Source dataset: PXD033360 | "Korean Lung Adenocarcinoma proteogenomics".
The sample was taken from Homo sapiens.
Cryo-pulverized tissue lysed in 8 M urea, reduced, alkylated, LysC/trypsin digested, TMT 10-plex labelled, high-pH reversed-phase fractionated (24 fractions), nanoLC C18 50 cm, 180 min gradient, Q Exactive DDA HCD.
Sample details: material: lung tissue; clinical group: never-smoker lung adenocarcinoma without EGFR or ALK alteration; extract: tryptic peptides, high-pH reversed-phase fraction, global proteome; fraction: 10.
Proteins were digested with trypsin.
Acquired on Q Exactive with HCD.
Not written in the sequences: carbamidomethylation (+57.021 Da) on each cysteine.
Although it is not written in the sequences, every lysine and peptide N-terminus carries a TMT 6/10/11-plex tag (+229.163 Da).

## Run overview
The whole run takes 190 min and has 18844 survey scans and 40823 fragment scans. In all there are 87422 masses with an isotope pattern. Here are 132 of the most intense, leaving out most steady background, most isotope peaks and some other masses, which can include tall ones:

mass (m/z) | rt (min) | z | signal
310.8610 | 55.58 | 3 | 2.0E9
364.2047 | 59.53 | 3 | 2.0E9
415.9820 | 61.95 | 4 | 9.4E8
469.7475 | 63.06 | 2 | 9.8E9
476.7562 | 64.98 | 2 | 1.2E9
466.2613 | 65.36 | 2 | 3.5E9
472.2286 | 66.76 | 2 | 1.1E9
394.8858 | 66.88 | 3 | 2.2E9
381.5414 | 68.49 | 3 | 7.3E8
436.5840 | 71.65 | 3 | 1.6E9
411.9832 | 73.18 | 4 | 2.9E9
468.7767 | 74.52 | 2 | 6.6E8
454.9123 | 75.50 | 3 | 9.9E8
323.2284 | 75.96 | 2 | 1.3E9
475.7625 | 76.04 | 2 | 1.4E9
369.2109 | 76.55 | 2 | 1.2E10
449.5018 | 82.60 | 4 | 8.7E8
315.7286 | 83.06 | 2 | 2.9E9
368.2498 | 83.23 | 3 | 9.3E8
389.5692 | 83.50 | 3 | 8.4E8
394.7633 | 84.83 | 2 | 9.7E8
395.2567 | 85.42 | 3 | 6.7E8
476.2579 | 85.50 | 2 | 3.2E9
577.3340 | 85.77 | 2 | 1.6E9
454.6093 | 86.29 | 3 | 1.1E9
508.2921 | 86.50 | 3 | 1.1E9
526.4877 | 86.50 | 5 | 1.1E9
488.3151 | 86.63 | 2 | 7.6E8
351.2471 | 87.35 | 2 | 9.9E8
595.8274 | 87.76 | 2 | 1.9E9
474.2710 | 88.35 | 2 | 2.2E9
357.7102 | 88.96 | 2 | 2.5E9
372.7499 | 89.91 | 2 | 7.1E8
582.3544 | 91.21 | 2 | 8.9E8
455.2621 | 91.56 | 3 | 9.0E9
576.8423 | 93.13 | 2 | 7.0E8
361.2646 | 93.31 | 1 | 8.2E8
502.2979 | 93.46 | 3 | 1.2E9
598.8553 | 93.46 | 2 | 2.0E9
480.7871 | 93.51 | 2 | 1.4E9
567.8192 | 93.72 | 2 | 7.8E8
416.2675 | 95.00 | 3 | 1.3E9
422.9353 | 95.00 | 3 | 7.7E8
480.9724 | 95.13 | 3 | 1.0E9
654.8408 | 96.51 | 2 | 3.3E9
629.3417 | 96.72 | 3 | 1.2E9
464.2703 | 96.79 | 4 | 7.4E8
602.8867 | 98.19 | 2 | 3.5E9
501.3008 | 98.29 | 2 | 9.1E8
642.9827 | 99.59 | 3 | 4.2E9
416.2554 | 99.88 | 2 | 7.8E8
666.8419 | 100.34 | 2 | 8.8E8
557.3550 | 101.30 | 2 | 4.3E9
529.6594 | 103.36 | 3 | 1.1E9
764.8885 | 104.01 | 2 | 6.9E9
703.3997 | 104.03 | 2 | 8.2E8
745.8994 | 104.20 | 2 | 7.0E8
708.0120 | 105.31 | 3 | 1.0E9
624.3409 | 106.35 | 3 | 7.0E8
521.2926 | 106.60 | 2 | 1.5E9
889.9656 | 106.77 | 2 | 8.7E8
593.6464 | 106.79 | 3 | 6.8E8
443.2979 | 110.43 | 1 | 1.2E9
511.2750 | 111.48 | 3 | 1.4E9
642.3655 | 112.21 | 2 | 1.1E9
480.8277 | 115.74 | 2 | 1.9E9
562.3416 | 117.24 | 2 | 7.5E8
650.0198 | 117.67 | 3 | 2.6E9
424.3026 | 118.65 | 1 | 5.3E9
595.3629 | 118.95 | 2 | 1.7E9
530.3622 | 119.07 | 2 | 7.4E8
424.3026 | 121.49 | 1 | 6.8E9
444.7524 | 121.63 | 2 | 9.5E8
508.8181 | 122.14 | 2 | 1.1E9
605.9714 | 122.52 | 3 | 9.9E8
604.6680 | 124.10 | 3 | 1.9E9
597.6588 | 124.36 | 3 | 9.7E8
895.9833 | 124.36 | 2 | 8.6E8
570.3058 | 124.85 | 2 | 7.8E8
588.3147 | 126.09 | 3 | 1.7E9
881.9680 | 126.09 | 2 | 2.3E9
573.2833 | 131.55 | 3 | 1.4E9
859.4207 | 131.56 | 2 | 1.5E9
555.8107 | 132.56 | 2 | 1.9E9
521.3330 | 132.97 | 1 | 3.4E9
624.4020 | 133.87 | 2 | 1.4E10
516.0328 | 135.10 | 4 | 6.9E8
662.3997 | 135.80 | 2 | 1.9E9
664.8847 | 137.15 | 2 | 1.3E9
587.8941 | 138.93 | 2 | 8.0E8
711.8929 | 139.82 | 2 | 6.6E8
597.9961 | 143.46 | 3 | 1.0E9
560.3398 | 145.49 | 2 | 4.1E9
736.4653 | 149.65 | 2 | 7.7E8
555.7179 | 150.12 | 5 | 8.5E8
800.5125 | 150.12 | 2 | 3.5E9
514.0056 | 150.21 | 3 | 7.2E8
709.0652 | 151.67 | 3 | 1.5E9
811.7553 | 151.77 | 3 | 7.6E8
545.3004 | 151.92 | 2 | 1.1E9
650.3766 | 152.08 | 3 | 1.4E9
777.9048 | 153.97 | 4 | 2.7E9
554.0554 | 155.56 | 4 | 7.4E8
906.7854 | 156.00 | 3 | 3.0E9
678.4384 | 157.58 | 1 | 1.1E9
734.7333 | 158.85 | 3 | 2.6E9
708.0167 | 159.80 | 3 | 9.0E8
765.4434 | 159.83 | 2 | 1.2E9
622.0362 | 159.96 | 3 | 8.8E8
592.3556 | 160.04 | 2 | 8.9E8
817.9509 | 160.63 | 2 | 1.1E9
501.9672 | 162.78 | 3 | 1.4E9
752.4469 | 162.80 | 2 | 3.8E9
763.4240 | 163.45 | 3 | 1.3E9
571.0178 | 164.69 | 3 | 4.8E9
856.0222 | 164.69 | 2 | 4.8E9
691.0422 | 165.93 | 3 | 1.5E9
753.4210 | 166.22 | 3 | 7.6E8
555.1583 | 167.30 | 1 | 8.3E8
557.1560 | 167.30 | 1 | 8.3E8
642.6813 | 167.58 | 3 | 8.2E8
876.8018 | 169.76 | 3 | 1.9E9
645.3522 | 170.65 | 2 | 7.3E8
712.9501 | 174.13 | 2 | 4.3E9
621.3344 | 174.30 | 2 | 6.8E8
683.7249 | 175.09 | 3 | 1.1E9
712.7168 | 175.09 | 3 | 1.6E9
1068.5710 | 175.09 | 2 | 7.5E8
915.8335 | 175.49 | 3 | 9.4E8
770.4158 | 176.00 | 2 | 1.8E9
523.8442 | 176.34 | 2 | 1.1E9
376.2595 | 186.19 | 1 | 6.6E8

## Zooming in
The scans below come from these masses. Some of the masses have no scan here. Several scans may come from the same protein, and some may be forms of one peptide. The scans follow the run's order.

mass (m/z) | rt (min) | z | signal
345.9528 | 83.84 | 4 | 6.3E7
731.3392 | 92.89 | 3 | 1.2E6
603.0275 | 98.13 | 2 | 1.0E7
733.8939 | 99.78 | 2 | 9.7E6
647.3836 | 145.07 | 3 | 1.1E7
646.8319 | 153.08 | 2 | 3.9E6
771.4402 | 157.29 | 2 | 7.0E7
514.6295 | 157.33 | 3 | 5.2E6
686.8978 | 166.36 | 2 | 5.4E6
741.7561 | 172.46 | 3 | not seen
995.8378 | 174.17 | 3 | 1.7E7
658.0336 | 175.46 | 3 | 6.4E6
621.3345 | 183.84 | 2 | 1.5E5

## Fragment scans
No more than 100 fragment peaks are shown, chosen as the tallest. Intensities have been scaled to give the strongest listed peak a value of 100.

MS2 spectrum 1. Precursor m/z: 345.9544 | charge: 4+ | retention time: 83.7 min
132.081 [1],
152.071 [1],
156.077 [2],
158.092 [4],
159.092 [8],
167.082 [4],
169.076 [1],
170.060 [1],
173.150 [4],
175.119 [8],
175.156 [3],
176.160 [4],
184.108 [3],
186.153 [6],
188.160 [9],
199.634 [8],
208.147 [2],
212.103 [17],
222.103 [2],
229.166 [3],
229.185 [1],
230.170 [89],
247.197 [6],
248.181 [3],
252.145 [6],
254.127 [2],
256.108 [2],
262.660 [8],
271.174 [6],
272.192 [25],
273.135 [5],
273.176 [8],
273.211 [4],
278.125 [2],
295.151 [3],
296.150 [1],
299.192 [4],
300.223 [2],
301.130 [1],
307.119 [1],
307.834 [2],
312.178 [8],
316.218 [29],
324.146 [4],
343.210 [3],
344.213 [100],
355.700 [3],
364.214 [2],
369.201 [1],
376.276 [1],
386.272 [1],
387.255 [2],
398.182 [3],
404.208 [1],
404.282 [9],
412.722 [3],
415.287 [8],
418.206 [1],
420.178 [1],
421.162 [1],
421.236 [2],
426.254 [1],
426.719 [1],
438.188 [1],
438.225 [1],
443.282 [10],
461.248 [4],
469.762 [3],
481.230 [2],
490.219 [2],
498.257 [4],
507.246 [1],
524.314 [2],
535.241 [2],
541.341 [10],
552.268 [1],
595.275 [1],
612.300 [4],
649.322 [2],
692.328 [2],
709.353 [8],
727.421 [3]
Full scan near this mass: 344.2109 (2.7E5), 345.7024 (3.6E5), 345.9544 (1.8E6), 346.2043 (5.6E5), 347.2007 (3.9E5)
Matched peaks: no assignments
Call: no confident match

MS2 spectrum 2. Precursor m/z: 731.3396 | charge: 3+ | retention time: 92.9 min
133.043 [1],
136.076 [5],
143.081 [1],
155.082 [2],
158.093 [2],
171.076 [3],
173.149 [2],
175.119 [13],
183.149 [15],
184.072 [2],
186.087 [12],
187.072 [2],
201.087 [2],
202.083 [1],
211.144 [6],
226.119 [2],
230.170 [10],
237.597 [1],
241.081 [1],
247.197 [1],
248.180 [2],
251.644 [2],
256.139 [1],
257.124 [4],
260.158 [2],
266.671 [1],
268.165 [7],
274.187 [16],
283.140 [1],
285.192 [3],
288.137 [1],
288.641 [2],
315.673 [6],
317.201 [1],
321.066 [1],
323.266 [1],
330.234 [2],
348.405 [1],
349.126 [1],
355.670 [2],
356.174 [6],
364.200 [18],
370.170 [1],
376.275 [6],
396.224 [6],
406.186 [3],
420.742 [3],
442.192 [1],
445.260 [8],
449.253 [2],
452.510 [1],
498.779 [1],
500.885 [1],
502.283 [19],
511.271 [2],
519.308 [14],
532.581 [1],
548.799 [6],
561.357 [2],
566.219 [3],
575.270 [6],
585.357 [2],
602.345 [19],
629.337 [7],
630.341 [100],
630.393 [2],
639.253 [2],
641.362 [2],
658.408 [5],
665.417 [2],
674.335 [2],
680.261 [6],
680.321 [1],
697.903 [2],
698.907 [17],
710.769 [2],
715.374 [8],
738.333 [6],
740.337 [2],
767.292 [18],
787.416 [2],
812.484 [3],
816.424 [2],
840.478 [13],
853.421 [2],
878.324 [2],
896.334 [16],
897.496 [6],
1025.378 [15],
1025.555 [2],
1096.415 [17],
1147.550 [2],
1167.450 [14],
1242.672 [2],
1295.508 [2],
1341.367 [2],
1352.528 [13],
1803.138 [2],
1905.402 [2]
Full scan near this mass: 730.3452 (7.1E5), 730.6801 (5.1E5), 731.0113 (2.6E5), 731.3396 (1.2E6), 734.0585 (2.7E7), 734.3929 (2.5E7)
Matched peaks: 133.04 is imm. C(cam), 143.08 is internal-AA, 158.09 is y(1)-NH3, 175.12 is y(1), 183.15 is internal-PL-CO, 184.07 is internal-SN-H2O, 186.09 is internal-GQ, 201.09 is internal-AE, 202.08 is internal-SN, 211.14 is internal-PL, 226.12 is internal-QP, 230.17 is tag ion, 257.12 is internal-AGQ, 268.17 is internal-PLG, 283.14 is internal-GQP, 317.20 is b(1), 321.07 is internal-CC, 396.22 is internal-GQPL, 406.19 is y(3), 445.26 is b(3), 502.28 is b(4), 566.22 is y(4), 602.35 is a(5), 630.34 is b(5), 639.25 is y(11)-H2O 2+, 680.26 is y(5), 767.29 is y(6), 812.48 is a(7), 840.48 is b(7), 878.32 is y(7)-H2O, 896.33 is y(7), 897.50 is b(8), 1025.38 is y(8), 1025.56 is b(9), 1096.42 is y(9), 1167.45 is y(10), 1295.51 is y(11), 1352.53 is y(12)
Call: SGAGQPLGQAAEESNCCAR [0.99]

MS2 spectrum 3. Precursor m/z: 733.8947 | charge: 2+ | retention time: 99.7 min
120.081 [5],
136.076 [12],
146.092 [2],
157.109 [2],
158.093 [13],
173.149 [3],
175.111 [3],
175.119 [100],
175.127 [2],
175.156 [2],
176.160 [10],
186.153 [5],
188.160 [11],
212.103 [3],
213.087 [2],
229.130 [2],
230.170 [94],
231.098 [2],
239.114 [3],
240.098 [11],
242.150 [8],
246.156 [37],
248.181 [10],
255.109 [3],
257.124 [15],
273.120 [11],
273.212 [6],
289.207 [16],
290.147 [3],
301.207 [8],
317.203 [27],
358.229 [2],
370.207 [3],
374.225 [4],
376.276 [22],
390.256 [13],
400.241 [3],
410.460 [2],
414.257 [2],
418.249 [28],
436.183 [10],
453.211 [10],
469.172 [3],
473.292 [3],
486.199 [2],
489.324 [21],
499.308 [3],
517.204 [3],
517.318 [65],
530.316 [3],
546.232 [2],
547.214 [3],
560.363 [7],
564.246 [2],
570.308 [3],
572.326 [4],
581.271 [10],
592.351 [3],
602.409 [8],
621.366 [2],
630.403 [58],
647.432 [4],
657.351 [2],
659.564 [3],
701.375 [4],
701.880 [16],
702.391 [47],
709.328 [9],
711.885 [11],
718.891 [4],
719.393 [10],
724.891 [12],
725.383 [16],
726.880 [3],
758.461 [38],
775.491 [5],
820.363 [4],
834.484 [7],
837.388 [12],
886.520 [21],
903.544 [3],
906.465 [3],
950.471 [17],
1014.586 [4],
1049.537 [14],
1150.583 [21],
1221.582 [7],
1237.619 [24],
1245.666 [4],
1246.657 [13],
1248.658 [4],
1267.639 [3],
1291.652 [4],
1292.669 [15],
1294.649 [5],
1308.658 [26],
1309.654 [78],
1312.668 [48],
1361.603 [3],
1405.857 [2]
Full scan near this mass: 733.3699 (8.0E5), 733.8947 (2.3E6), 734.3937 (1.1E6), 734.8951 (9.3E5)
Matched peaks: 136.08 is imm. Y, 157.11 is y(1)-H2O, 158.09 is y(1)-NH3, 175.12 is y(1), 229.13 is internal-QQ-CO, 230.17 is tag ion, 242.15 is internal-LQ, 257.12 is internal-QQ, 273.12 is y(2)-NH3, 289.21 is a(1), 290.15 is y(2), 317.20 is b(1), 370.21 is internal-LQQ, 390.26 is a(2), 400.24 is b(2)-H2O, 418.25 is b(2), 436.18 is y(3)-NH3, 453.21 is y(3), 489.32 is a(3), 499.31 is b(3)-H2O, 517.32 is b(3), 564.25 is y(4)-NH3, 581.27 is y(4), 602.41 is a(4), 630.40 is b(4), 709.33 is y(5), 724.89 is precursor-H2O 2+, 725.38 is precursor-NH3 2+, 758.46 is b(5), 820.36 is y(6)-NH3, 837.39 is y(6), 886.52 is b(6), 950.47 is y(7), 1014.59 is b(7), 1049.54 is y(8), 1150.58 is y(9), 1292.67 is b(9)
Call: STVLQQQYN[Deamidated]R [0.99]

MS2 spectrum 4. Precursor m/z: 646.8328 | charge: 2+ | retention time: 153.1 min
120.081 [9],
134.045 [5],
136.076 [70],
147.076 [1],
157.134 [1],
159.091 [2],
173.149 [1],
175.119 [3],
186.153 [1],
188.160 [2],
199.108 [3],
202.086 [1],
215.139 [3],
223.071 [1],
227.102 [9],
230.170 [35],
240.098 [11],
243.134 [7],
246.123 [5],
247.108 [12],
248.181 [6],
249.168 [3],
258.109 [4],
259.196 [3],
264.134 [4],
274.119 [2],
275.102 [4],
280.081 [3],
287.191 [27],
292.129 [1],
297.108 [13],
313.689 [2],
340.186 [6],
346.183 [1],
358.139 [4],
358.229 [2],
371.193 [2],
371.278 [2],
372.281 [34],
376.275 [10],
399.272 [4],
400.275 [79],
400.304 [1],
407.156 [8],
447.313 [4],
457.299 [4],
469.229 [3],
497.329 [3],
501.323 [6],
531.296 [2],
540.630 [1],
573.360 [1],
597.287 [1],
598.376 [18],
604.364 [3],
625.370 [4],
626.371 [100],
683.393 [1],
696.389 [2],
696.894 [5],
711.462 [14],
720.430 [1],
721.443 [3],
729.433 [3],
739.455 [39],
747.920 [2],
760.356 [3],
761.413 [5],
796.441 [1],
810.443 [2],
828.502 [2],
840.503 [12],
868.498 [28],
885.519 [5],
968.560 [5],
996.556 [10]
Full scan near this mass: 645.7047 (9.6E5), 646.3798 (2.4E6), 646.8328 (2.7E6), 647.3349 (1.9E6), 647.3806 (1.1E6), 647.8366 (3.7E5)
Matched peaks: 134.05 is y(1), 136.08 is imm. Y, 199.11 is internal-PE-CO, 215.14 is internal-EL-CO, 227.10 is internal-PE, 230.17 is tag ion, 240.10 is internal-EQ-H2O, 243.13 is internal-EL, 258.11 is internal-EQ, 259.20 is a(1), 264.13 is internal-QY-CO, 287.19 is b(1), 292.13 is internal-QY, 297.11 is y(2), 340.19 is internal-IPE, 371.19 is internal-LEQ, 372.28 is a(2), 400.28 is b(2), 407.16 is y(3)-H2O, 469.23 is internal-PELE, 497.33 is b(3), 597.29 is internal-PELEQ, 598.38 is a(4), 626.37 is b(4), 711.46 is a(5), 721.44 is b(5)-H2O, 739.46 is b(5), 760.36 is internal-PELEQY, 840.50 is a(6), 868.50 is b(6), 968.56 is a(7), 996.56 is b(7)
Call: GIPELEQYD [0.99]

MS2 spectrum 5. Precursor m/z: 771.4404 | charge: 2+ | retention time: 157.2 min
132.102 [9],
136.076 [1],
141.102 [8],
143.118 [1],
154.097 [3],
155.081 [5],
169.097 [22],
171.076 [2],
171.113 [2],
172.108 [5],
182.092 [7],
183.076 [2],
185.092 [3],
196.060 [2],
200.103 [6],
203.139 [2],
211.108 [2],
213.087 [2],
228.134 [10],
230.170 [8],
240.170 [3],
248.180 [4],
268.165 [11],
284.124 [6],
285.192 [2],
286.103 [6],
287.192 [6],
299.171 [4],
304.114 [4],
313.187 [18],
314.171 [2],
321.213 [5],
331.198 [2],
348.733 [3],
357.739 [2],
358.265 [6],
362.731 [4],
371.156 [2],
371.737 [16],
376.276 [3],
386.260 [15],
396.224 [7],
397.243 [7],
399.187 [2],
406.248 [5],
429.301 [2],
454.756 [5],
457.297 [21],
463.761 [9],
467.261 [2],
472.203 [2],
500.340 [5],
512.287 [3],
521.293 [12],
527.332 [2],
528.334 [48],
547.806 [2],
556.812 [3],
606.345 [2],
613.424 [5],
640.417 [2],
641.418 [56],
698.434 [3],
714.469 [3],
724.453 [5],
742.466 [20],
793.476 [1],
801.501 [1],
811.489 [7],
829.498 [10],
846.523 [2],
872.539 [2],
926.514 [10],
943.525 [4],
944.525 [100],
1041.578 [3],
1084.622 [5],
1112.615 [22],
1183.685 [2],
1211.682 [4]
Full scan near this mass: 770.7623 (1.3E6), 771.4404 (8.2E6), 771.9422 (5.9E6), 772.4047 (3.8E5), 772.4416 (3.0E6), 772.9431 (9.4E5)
Matched peaks: 132.10 is y(1), 141.10 is internal-PA-CO, 143.12 is internal-VA-CO, 169.10 is internal-PA, 171.11 is internal-VA, 172.11 is internal-QA-CO, 185.09 is internal-DP-CO, 200.10 is internal-QA, 203.14 is y(2), 213.09 is internal-DP, 228.13 is internal-VQ, 230.17 is tag ion, 268.17 is internal-PAV, 284.12 is internal-DPA, 286.10 is internal-TSD-H2O, 287.19 is b(1), 299.17 is internal-AVQ, 304.11 is internal-TSD, 313.19 is y(3)-H2O, 314.17 is y(3)-NH3, 331.20 is y(3), 358.27 is a(2), 371.16 is internal-SDPA, 386.26 is b(2), 396.22 is internal-PAVQ, 429.30 is a(3), 457.30 is b(3), 467.26 is internal-PAVQA, 500.34 is a(4), 528.33 is b(4), 613.42 is a(5), 641.42 is b(5), 714.47 is a(6), 724.45 is b(6)-H2O, 742.47 is b(6), 801.50 is a(7), 811.49 is b(7)-H2O, 829.50 is b(7), 926.51 is b(8)-H2O, 944.53 is b(8), 1041.58 is b(9), 1084.62 is a(10), 1112.62 is b(10), 1183.69 is a(11), 1211.68 is b(11)
Call: GVAALTSDPAVQAI [0.99]

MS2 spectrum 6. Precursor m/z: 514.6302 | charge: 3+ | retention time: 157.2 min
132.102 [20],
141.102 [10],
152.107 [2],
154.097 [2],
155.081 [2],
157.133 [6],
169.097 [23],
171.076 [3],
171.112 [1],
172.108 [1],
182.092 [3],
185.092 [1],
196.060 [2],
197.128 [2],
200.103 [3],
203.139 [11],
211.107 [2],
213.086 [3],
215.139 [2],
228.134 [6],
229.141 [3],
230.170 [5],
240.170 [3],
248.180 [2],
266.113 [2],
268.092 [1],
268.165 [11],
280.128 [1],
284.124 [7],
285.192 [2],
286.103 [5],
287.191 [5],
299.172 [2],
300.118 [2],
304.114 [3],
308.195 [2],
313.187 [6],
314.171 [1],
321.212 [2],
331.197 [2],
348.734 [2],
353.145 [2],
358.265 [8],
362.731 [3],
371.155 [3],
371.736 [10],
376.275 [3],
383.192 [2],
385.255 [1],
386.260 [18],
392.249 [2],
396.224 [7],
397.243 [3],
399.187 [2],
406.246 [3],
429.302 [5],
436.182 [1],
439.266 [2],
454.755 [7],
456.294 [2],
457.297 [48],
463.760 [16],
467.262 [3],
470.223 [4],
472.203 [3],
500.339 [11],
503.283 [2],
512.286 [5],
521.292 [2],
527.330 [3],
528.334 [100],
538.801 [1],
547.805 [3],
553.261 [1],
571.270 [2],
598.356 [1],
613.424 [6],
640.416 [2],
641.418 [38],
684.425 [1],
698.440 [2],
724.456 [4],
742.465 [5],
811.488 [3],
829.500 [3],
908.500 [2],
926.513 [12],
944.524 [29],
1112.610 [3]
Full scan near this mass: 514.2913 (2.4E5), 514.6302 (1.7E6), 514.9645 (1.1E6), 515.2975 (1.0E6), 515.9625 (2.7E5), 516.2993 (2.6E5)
Same neutral mass as scan 5, in a different charge state and at about the same time. Shared peaks include that scan's b(5), b(6), b(7), b(8), b(10), y(1), y(2) and y(3).
Matched peaks: 132.10 is y(1), 141.10 is internal-PA-CO, 169.10 is internal-PA, 171.11 is internal-VA, 172.11 is internal-QA-CO, 185.09 is internal-DP-CO, 197.13 is internal-LT-H2O, 200.10 is internal-QA, 203.14 is y(2), 213.09 is internal-DP, 215.14 is internal-LT, 228.13 is internal-VQ, 230.17 is tag ion, 268.17 is internal-PAV, 284.12 is internal-DPA, 286.10 is internal-TSD-H2O, 287.19 is b(1), 299.17 is internal-AVQ, 300.12 is internal-SDP, 304.11 is internal-TSD, 313.19 is y(3)-H2O, 314.17 is y(3)-NH3, 331.20 is y(3), 358.27 is a(2), 371.16 is internal-SDPA, 383.19 is internal-DPAV, 386.26 is b(2), 396.22 is internal-PAVQ, 429.30 is a(3), 457.30 is b(3), 467.26 is internal-PAVQA, 500.34 is a(4), 528.33 is b(4), 598.36 is y(6), 613.42 is a(5), 641.42 is b(5), 724.46 is b(6)-H2O, 742.47 is b(6), 811.49 is b(7)-H2O, 829.50 is b(7), 926.51 is b(8)-H2O, 944.52 is b(8), 1112.61 is b(10)
Call: GVAALTSDPAVQAI [0.99]

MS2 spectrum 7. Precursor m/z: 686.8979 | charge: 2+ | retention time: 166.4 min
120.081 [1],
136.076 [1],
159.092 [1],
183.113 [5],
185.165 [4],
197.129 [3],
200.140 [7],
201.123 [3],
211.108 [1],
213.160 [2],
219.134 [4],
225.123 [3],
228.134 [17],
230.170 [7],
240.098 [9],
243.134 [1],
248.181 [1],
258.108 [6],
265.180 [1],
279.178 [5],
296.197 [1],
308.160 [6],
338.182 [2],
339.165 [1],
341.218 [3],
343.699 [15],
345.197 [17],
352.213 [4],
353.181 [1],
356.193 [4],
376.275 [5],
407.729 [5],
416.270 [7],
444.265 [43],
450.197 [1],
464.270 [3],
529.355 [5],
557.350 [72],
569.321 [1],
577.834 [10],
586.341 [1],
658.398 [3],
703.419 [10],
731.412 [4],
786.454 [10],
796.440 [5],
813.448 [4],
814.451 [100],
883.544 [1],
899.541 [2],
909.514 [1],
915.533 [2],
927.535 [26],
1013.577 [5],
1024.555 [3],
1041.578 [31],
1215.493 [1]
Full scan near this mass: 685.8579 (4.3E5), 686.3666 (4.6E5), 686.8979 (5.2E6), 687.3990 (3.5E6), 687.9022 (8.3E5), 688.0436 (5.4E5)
Matched peaks: 185.17 is internal-VI-CO, 200.14 is internal-LN-CO, 201.12 is y(2)-H2O, 213.16 is internal-VI, 219.13 is y(2), 225.12 is internal-IE-H2O, 228.13 is internal-LN, 230.17 is tag ion, 240.10 is internal-EQ-H2O, 243.13 is internal-IE, 258.11 is internal-EQ, 341.22 is internal-LNL, 345.20 is b(1), 356.19 is internal-QLN, 416.27 is a(2), 444.27 is b(2), 529.36 is a(3), 557.35 is b(3), 786.45 is a(5), 796.44 is b(5)-H2O, 814.45 is b(5), 899.54 is a(6), 927.54 is b(6), 1013.58 is a(7), 1024.56 is b(7)-NH3, 1041.58 is b(7)
Call: DVIEQLNLVT [0.99]

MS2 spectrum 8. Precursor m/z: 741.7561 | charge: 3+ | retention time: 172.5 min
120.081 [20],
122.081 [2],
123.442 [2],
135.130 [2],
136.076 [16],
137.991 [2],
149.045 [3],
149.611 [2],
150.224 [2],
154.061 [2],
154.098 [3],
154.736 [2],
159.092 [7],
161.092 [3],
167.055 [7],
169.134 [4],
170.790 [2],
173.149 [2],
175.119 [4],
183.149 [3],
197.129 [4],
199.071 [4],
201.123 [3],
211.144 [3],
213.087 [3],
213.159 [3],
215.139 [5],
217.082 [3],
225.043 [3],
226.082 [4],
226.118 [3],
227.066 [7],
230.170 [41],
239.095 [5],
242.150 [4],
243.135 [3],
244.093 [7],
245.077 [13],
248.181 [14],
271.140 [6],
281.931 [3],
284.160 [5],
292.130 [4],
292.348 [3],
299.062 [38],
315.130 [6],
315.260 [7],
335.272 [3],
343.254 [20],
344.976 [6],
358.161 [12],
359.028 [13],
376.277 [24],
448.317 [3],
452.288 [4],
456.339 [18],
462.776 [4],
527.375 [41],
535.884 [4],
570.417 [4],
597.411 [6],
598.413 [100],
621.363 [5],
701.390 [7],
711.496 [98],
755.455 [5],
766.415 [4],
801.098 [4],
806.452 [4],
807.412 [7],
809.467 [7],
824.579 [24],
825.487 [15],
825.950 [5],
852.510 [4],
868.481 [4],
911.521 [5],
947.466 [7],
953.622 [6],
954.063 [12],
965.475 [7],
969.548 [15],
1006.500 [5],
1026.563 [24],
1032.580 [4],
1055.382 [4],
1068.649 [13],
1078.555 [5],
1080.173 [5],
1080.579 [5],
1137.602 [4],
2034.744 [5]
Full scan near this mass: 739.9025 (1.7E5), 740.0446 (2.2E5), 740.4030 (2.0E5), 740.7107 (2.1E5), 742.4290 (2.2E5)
Matched peaks: 161.09 is y(2), 183.15 is internal-PL-CO, 211.14 is internal-PL, 215.14 is internal-LE-CO, 217.08 is internal-ED-CO, 226.08 is internal-EGG-H2O, 227.07 is internal-ED-H2O, 230.17 is tag ion, 242.15 is internal-LQ, 243.14 is internal-LE, 244.09 is internal-EGG, 245.08 is internal-ED, 271.14 is y(3)-H2O, 315.26 is a(1), 343.25 is b(1), 358.16 is internal-LED, 452.29 is internal-PLLQ, 456.34 is b(2), 527.38 is b(3), 570.42 is a(4), 598.41 is b(4), 711.50 is b(5), 806.45 is b(14) 2+, 824.58 is b(6), 825.49 is y(8), 911.52 is b(16) 2+, 953.62 is b(7), 969.55 is y(10), 1026.56 is y(11), 1068.65 is b(8), 1137.60 is y(12)-H2O
Call: LLAALLEDEGGSGRPLLQAA [0.99]

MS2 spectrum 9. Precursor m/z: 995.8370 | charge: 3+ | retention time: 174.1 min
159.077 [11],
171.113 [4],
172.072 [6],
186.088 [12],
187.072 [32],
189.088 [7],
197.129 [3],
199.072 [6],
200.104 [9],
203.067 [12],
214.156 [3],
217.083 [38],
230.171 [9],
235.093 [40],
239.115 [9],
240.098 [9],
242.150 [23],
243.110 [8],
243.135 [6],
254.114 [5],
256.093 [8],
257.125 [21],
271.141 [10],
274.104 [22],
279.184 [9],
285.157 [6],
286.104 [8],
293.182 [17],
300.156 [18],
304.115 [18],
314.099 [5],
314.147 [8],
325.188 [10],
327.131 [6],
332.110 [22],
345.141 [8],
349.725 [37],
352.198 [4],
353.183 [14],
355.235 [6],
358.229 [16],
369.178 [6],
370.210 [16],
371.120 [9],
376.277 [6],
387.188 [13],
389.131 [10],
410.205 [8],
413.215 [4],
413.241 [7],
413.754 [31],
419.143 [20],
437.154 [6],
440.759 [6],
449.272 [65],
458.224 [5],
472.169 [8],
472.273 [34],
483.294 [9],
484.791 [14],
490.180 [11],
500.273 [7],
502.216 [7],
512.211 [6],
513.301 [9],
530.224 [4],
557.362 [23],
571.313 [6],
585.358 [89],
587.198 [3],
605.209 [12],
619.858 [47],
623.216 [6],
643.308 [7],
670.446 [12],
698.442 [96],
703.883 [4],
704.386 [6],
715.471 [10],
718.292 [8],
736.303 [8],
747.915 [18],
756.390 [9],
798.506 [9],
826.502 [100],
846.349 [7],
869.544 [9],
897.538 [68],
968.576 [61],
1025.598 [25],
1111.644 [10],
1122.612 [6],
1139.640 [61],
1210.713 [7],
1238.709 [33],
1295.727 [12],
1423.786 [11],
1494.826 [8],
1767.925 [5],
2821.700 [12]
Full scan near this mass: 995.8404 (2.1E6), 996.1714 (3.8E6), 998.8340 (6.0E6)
Matched peaks: 159.08 is internal-AS, 171.11 is internal-IG, 172.07 is internal-GN, 186.09 is internal-GQ, 187.07 is internal-GE, 200.10 is internal-QA, 203.07 is internal-SD, 214.16 is internal-LQ-CO, 217.08 is y(2)-H2O, 230.17 is tag ion, 235.09 is y(2), 242.15 is internal-LQ, 243.11 is internal-AGN, 243.14 is internal-EL, 256.09 is internal-SGE-H2O, 257.13 is internal-QQ, 271.14 is internal-QAA, 274.10 is internal-SGE, 285.16 is internal-VGQ, 286.10 is internal-SDT-H2O, 300.16 is internal-GEL, 304.12 is internal-SDT, 314.15 is internal-AAGN, 332.11 is y(3)-H2O, 345.14 is internal-ASGE, 355.24 is internal-LLQ, 358.23 is b(1), 370.21 is internal-LQQ, 387.19 is internal-SGEL, 389.13 is internal-GESD, 413.24 is internal-GELL, 419.14 is y(4)-H2O, 437.15 is y(4), 472.27 is b(2), 483.29 is internal-LLQQ, 557.36 is a(3), 585.36 is b(3), 605.21 is y(6)-H2O, 623.22 is y(6), 670.45 is a(4), 698.44 is b(4), 718.29 is y(7)-H2O, 736.30 is y(7), 798.51 is a(5), 826.50 is b(5), 846.35 is y(8)-H2O, 869.54 is a(6), 897.54 is b(6), 968.58 is b(7), 1025.60 is b(8), 1111.64 is a(9), 1122.61 is b(9)-NH3, 1139.64 is b(9), 1210.71 is a(10), 1238.71 is b(10), 1295.73 is b(11), 1423.79 is b(12), 1494.83 is b(13), 1767.93 is b(16)
Call: QNLLQAAGNVGQASGELLQQIGESDTD [0.99]

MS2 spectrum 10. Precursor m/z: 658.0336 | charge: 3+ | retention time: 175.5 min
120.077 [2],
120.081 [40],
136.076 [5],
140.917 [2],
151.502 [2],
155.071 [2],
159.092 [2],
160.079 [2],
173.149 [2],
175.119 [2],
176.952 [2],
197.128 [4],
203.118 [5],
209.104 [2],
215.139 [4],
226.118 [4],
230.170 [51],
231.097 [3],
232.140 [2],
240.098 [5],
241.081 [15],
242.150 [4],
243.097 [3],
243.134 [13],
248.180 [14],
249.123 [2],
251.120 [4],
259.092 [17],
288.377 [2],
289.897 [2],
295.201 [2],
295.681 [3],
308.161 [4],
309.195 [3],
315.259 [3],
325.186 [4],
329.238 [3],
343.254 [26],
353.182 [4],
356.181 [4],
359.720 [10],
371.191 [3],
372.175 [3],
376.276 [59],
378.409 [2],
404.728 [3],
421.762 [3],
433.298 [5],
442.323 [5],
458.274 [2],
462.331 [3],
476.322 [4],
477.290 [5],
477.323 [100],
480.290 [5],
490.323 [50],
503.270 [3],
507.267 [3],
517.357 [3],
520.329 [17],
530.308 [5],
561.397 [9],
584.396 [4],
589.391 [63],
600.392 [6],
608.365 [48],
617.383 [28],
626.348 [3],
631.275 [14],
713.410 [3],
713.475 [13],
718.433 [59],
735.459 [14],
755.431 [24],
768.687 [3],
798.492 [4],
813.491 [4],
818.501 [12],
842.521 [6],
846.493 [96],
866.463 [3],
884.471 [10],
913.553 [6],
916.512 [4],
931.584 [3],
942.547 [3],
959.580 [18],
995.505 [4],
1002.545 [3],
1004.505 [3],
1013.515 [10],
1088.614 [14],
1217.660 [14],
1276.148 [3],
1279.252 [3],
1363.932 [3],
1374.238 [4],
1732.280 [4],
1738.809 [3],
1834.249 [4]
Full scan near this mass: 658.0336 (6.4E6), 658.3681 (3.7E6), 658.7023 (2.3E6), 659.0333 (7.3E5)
Matched peaks: 120.08 is imm. F, 215.14 is internal-LE-CO, 230.17 is tag ion, 231.10 is internal-EE-CO, 241.08 is internal-EE-H2O, 242.15 is internal-QL, 243.13 is internal-LE, 259.09 is internal-EE, 295.68 is y(3)-H2O 2+, 315.26 is a(1), 343.25 is b(1), 353.18 is internal-EQL-H2O, 371.19 is internal-EQL, 372.18 is internal-LEE, 376.28 is y(1), 462.33 is a(2), 477.32 is y(2), 490.32 is b(2), 507.27 is y(6) 2+, 561.40 is a(3), 589.39 is b(3), 608.37 is y(3), 718.43 is b(4), 755.43 is y(4), 818.50 is a(5), 846.49 is b(5), 866.46 is y(5)-H2O, 884.47 is y(5), 931.58 is a(6), 942.55 is b(6)-NH3, 959.58 is b(6), 995.51 is y(6)-H2O, 1013.52 is y(6), 1088.61 is b(7), 1217.66 is b(8)
Call: LFVEQLEEFMTK [0.99]

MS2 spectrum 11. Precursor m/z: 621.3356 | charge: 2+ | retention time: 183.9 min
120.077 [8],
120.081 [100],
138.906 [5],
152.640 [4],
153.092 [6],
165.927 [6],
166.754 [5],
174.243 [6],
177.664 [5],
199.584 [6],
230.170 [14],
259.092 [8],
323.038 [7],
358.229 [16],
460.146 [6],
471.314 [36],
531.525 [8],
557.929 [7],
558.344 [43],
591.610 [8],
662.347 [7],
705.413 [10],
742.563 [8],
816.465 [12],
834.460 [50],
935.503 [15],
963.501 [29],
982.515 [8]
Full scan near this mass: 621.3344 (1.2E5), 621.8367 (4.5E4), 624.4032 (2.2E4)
Matched peaks: no assignments
Call: unassigned

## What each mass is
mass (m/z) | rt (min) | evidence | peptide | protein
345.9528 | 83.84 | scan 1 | unassigned | -
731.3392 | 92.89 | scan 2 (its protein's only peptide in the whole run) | SGAGQPLGQAAEESNCCAR | PLSCR3 (rests on one peptide)
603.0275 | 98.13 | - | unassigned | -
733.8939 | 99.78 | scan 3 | STVLQQQYN[Deamidated]R | TLN1
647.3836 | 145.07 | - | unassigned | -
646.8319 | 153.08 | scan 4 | GIPELEQYD | SCYL1
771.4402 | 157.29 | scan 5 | GVAALTSDPAVQAI | TLN1
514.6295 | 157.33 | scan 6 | GVAALTSDPAVQAI | TLN1
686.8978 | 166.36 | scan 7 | DVIEQLNLVT | PSME1
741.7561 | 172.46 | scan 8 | LLAALLEDEGGSGRPLLQAA | TLN1
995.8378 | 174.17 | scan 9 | QNLLQAAGNVGQASGELLQQIGESDTD | TLN1
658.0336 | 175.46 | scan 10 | LFVEQLEEFMTK | COG3
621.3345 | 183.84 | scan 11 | unassigned | -

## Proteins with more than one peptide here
- Scans 3, 5, 6, 8 and 9: 4 peptides of Talin-1 (TLN1, Q9Y490). These scans cover residues 429-438, 593-612, 635-661 and 1137-1150 of its 2541 residues.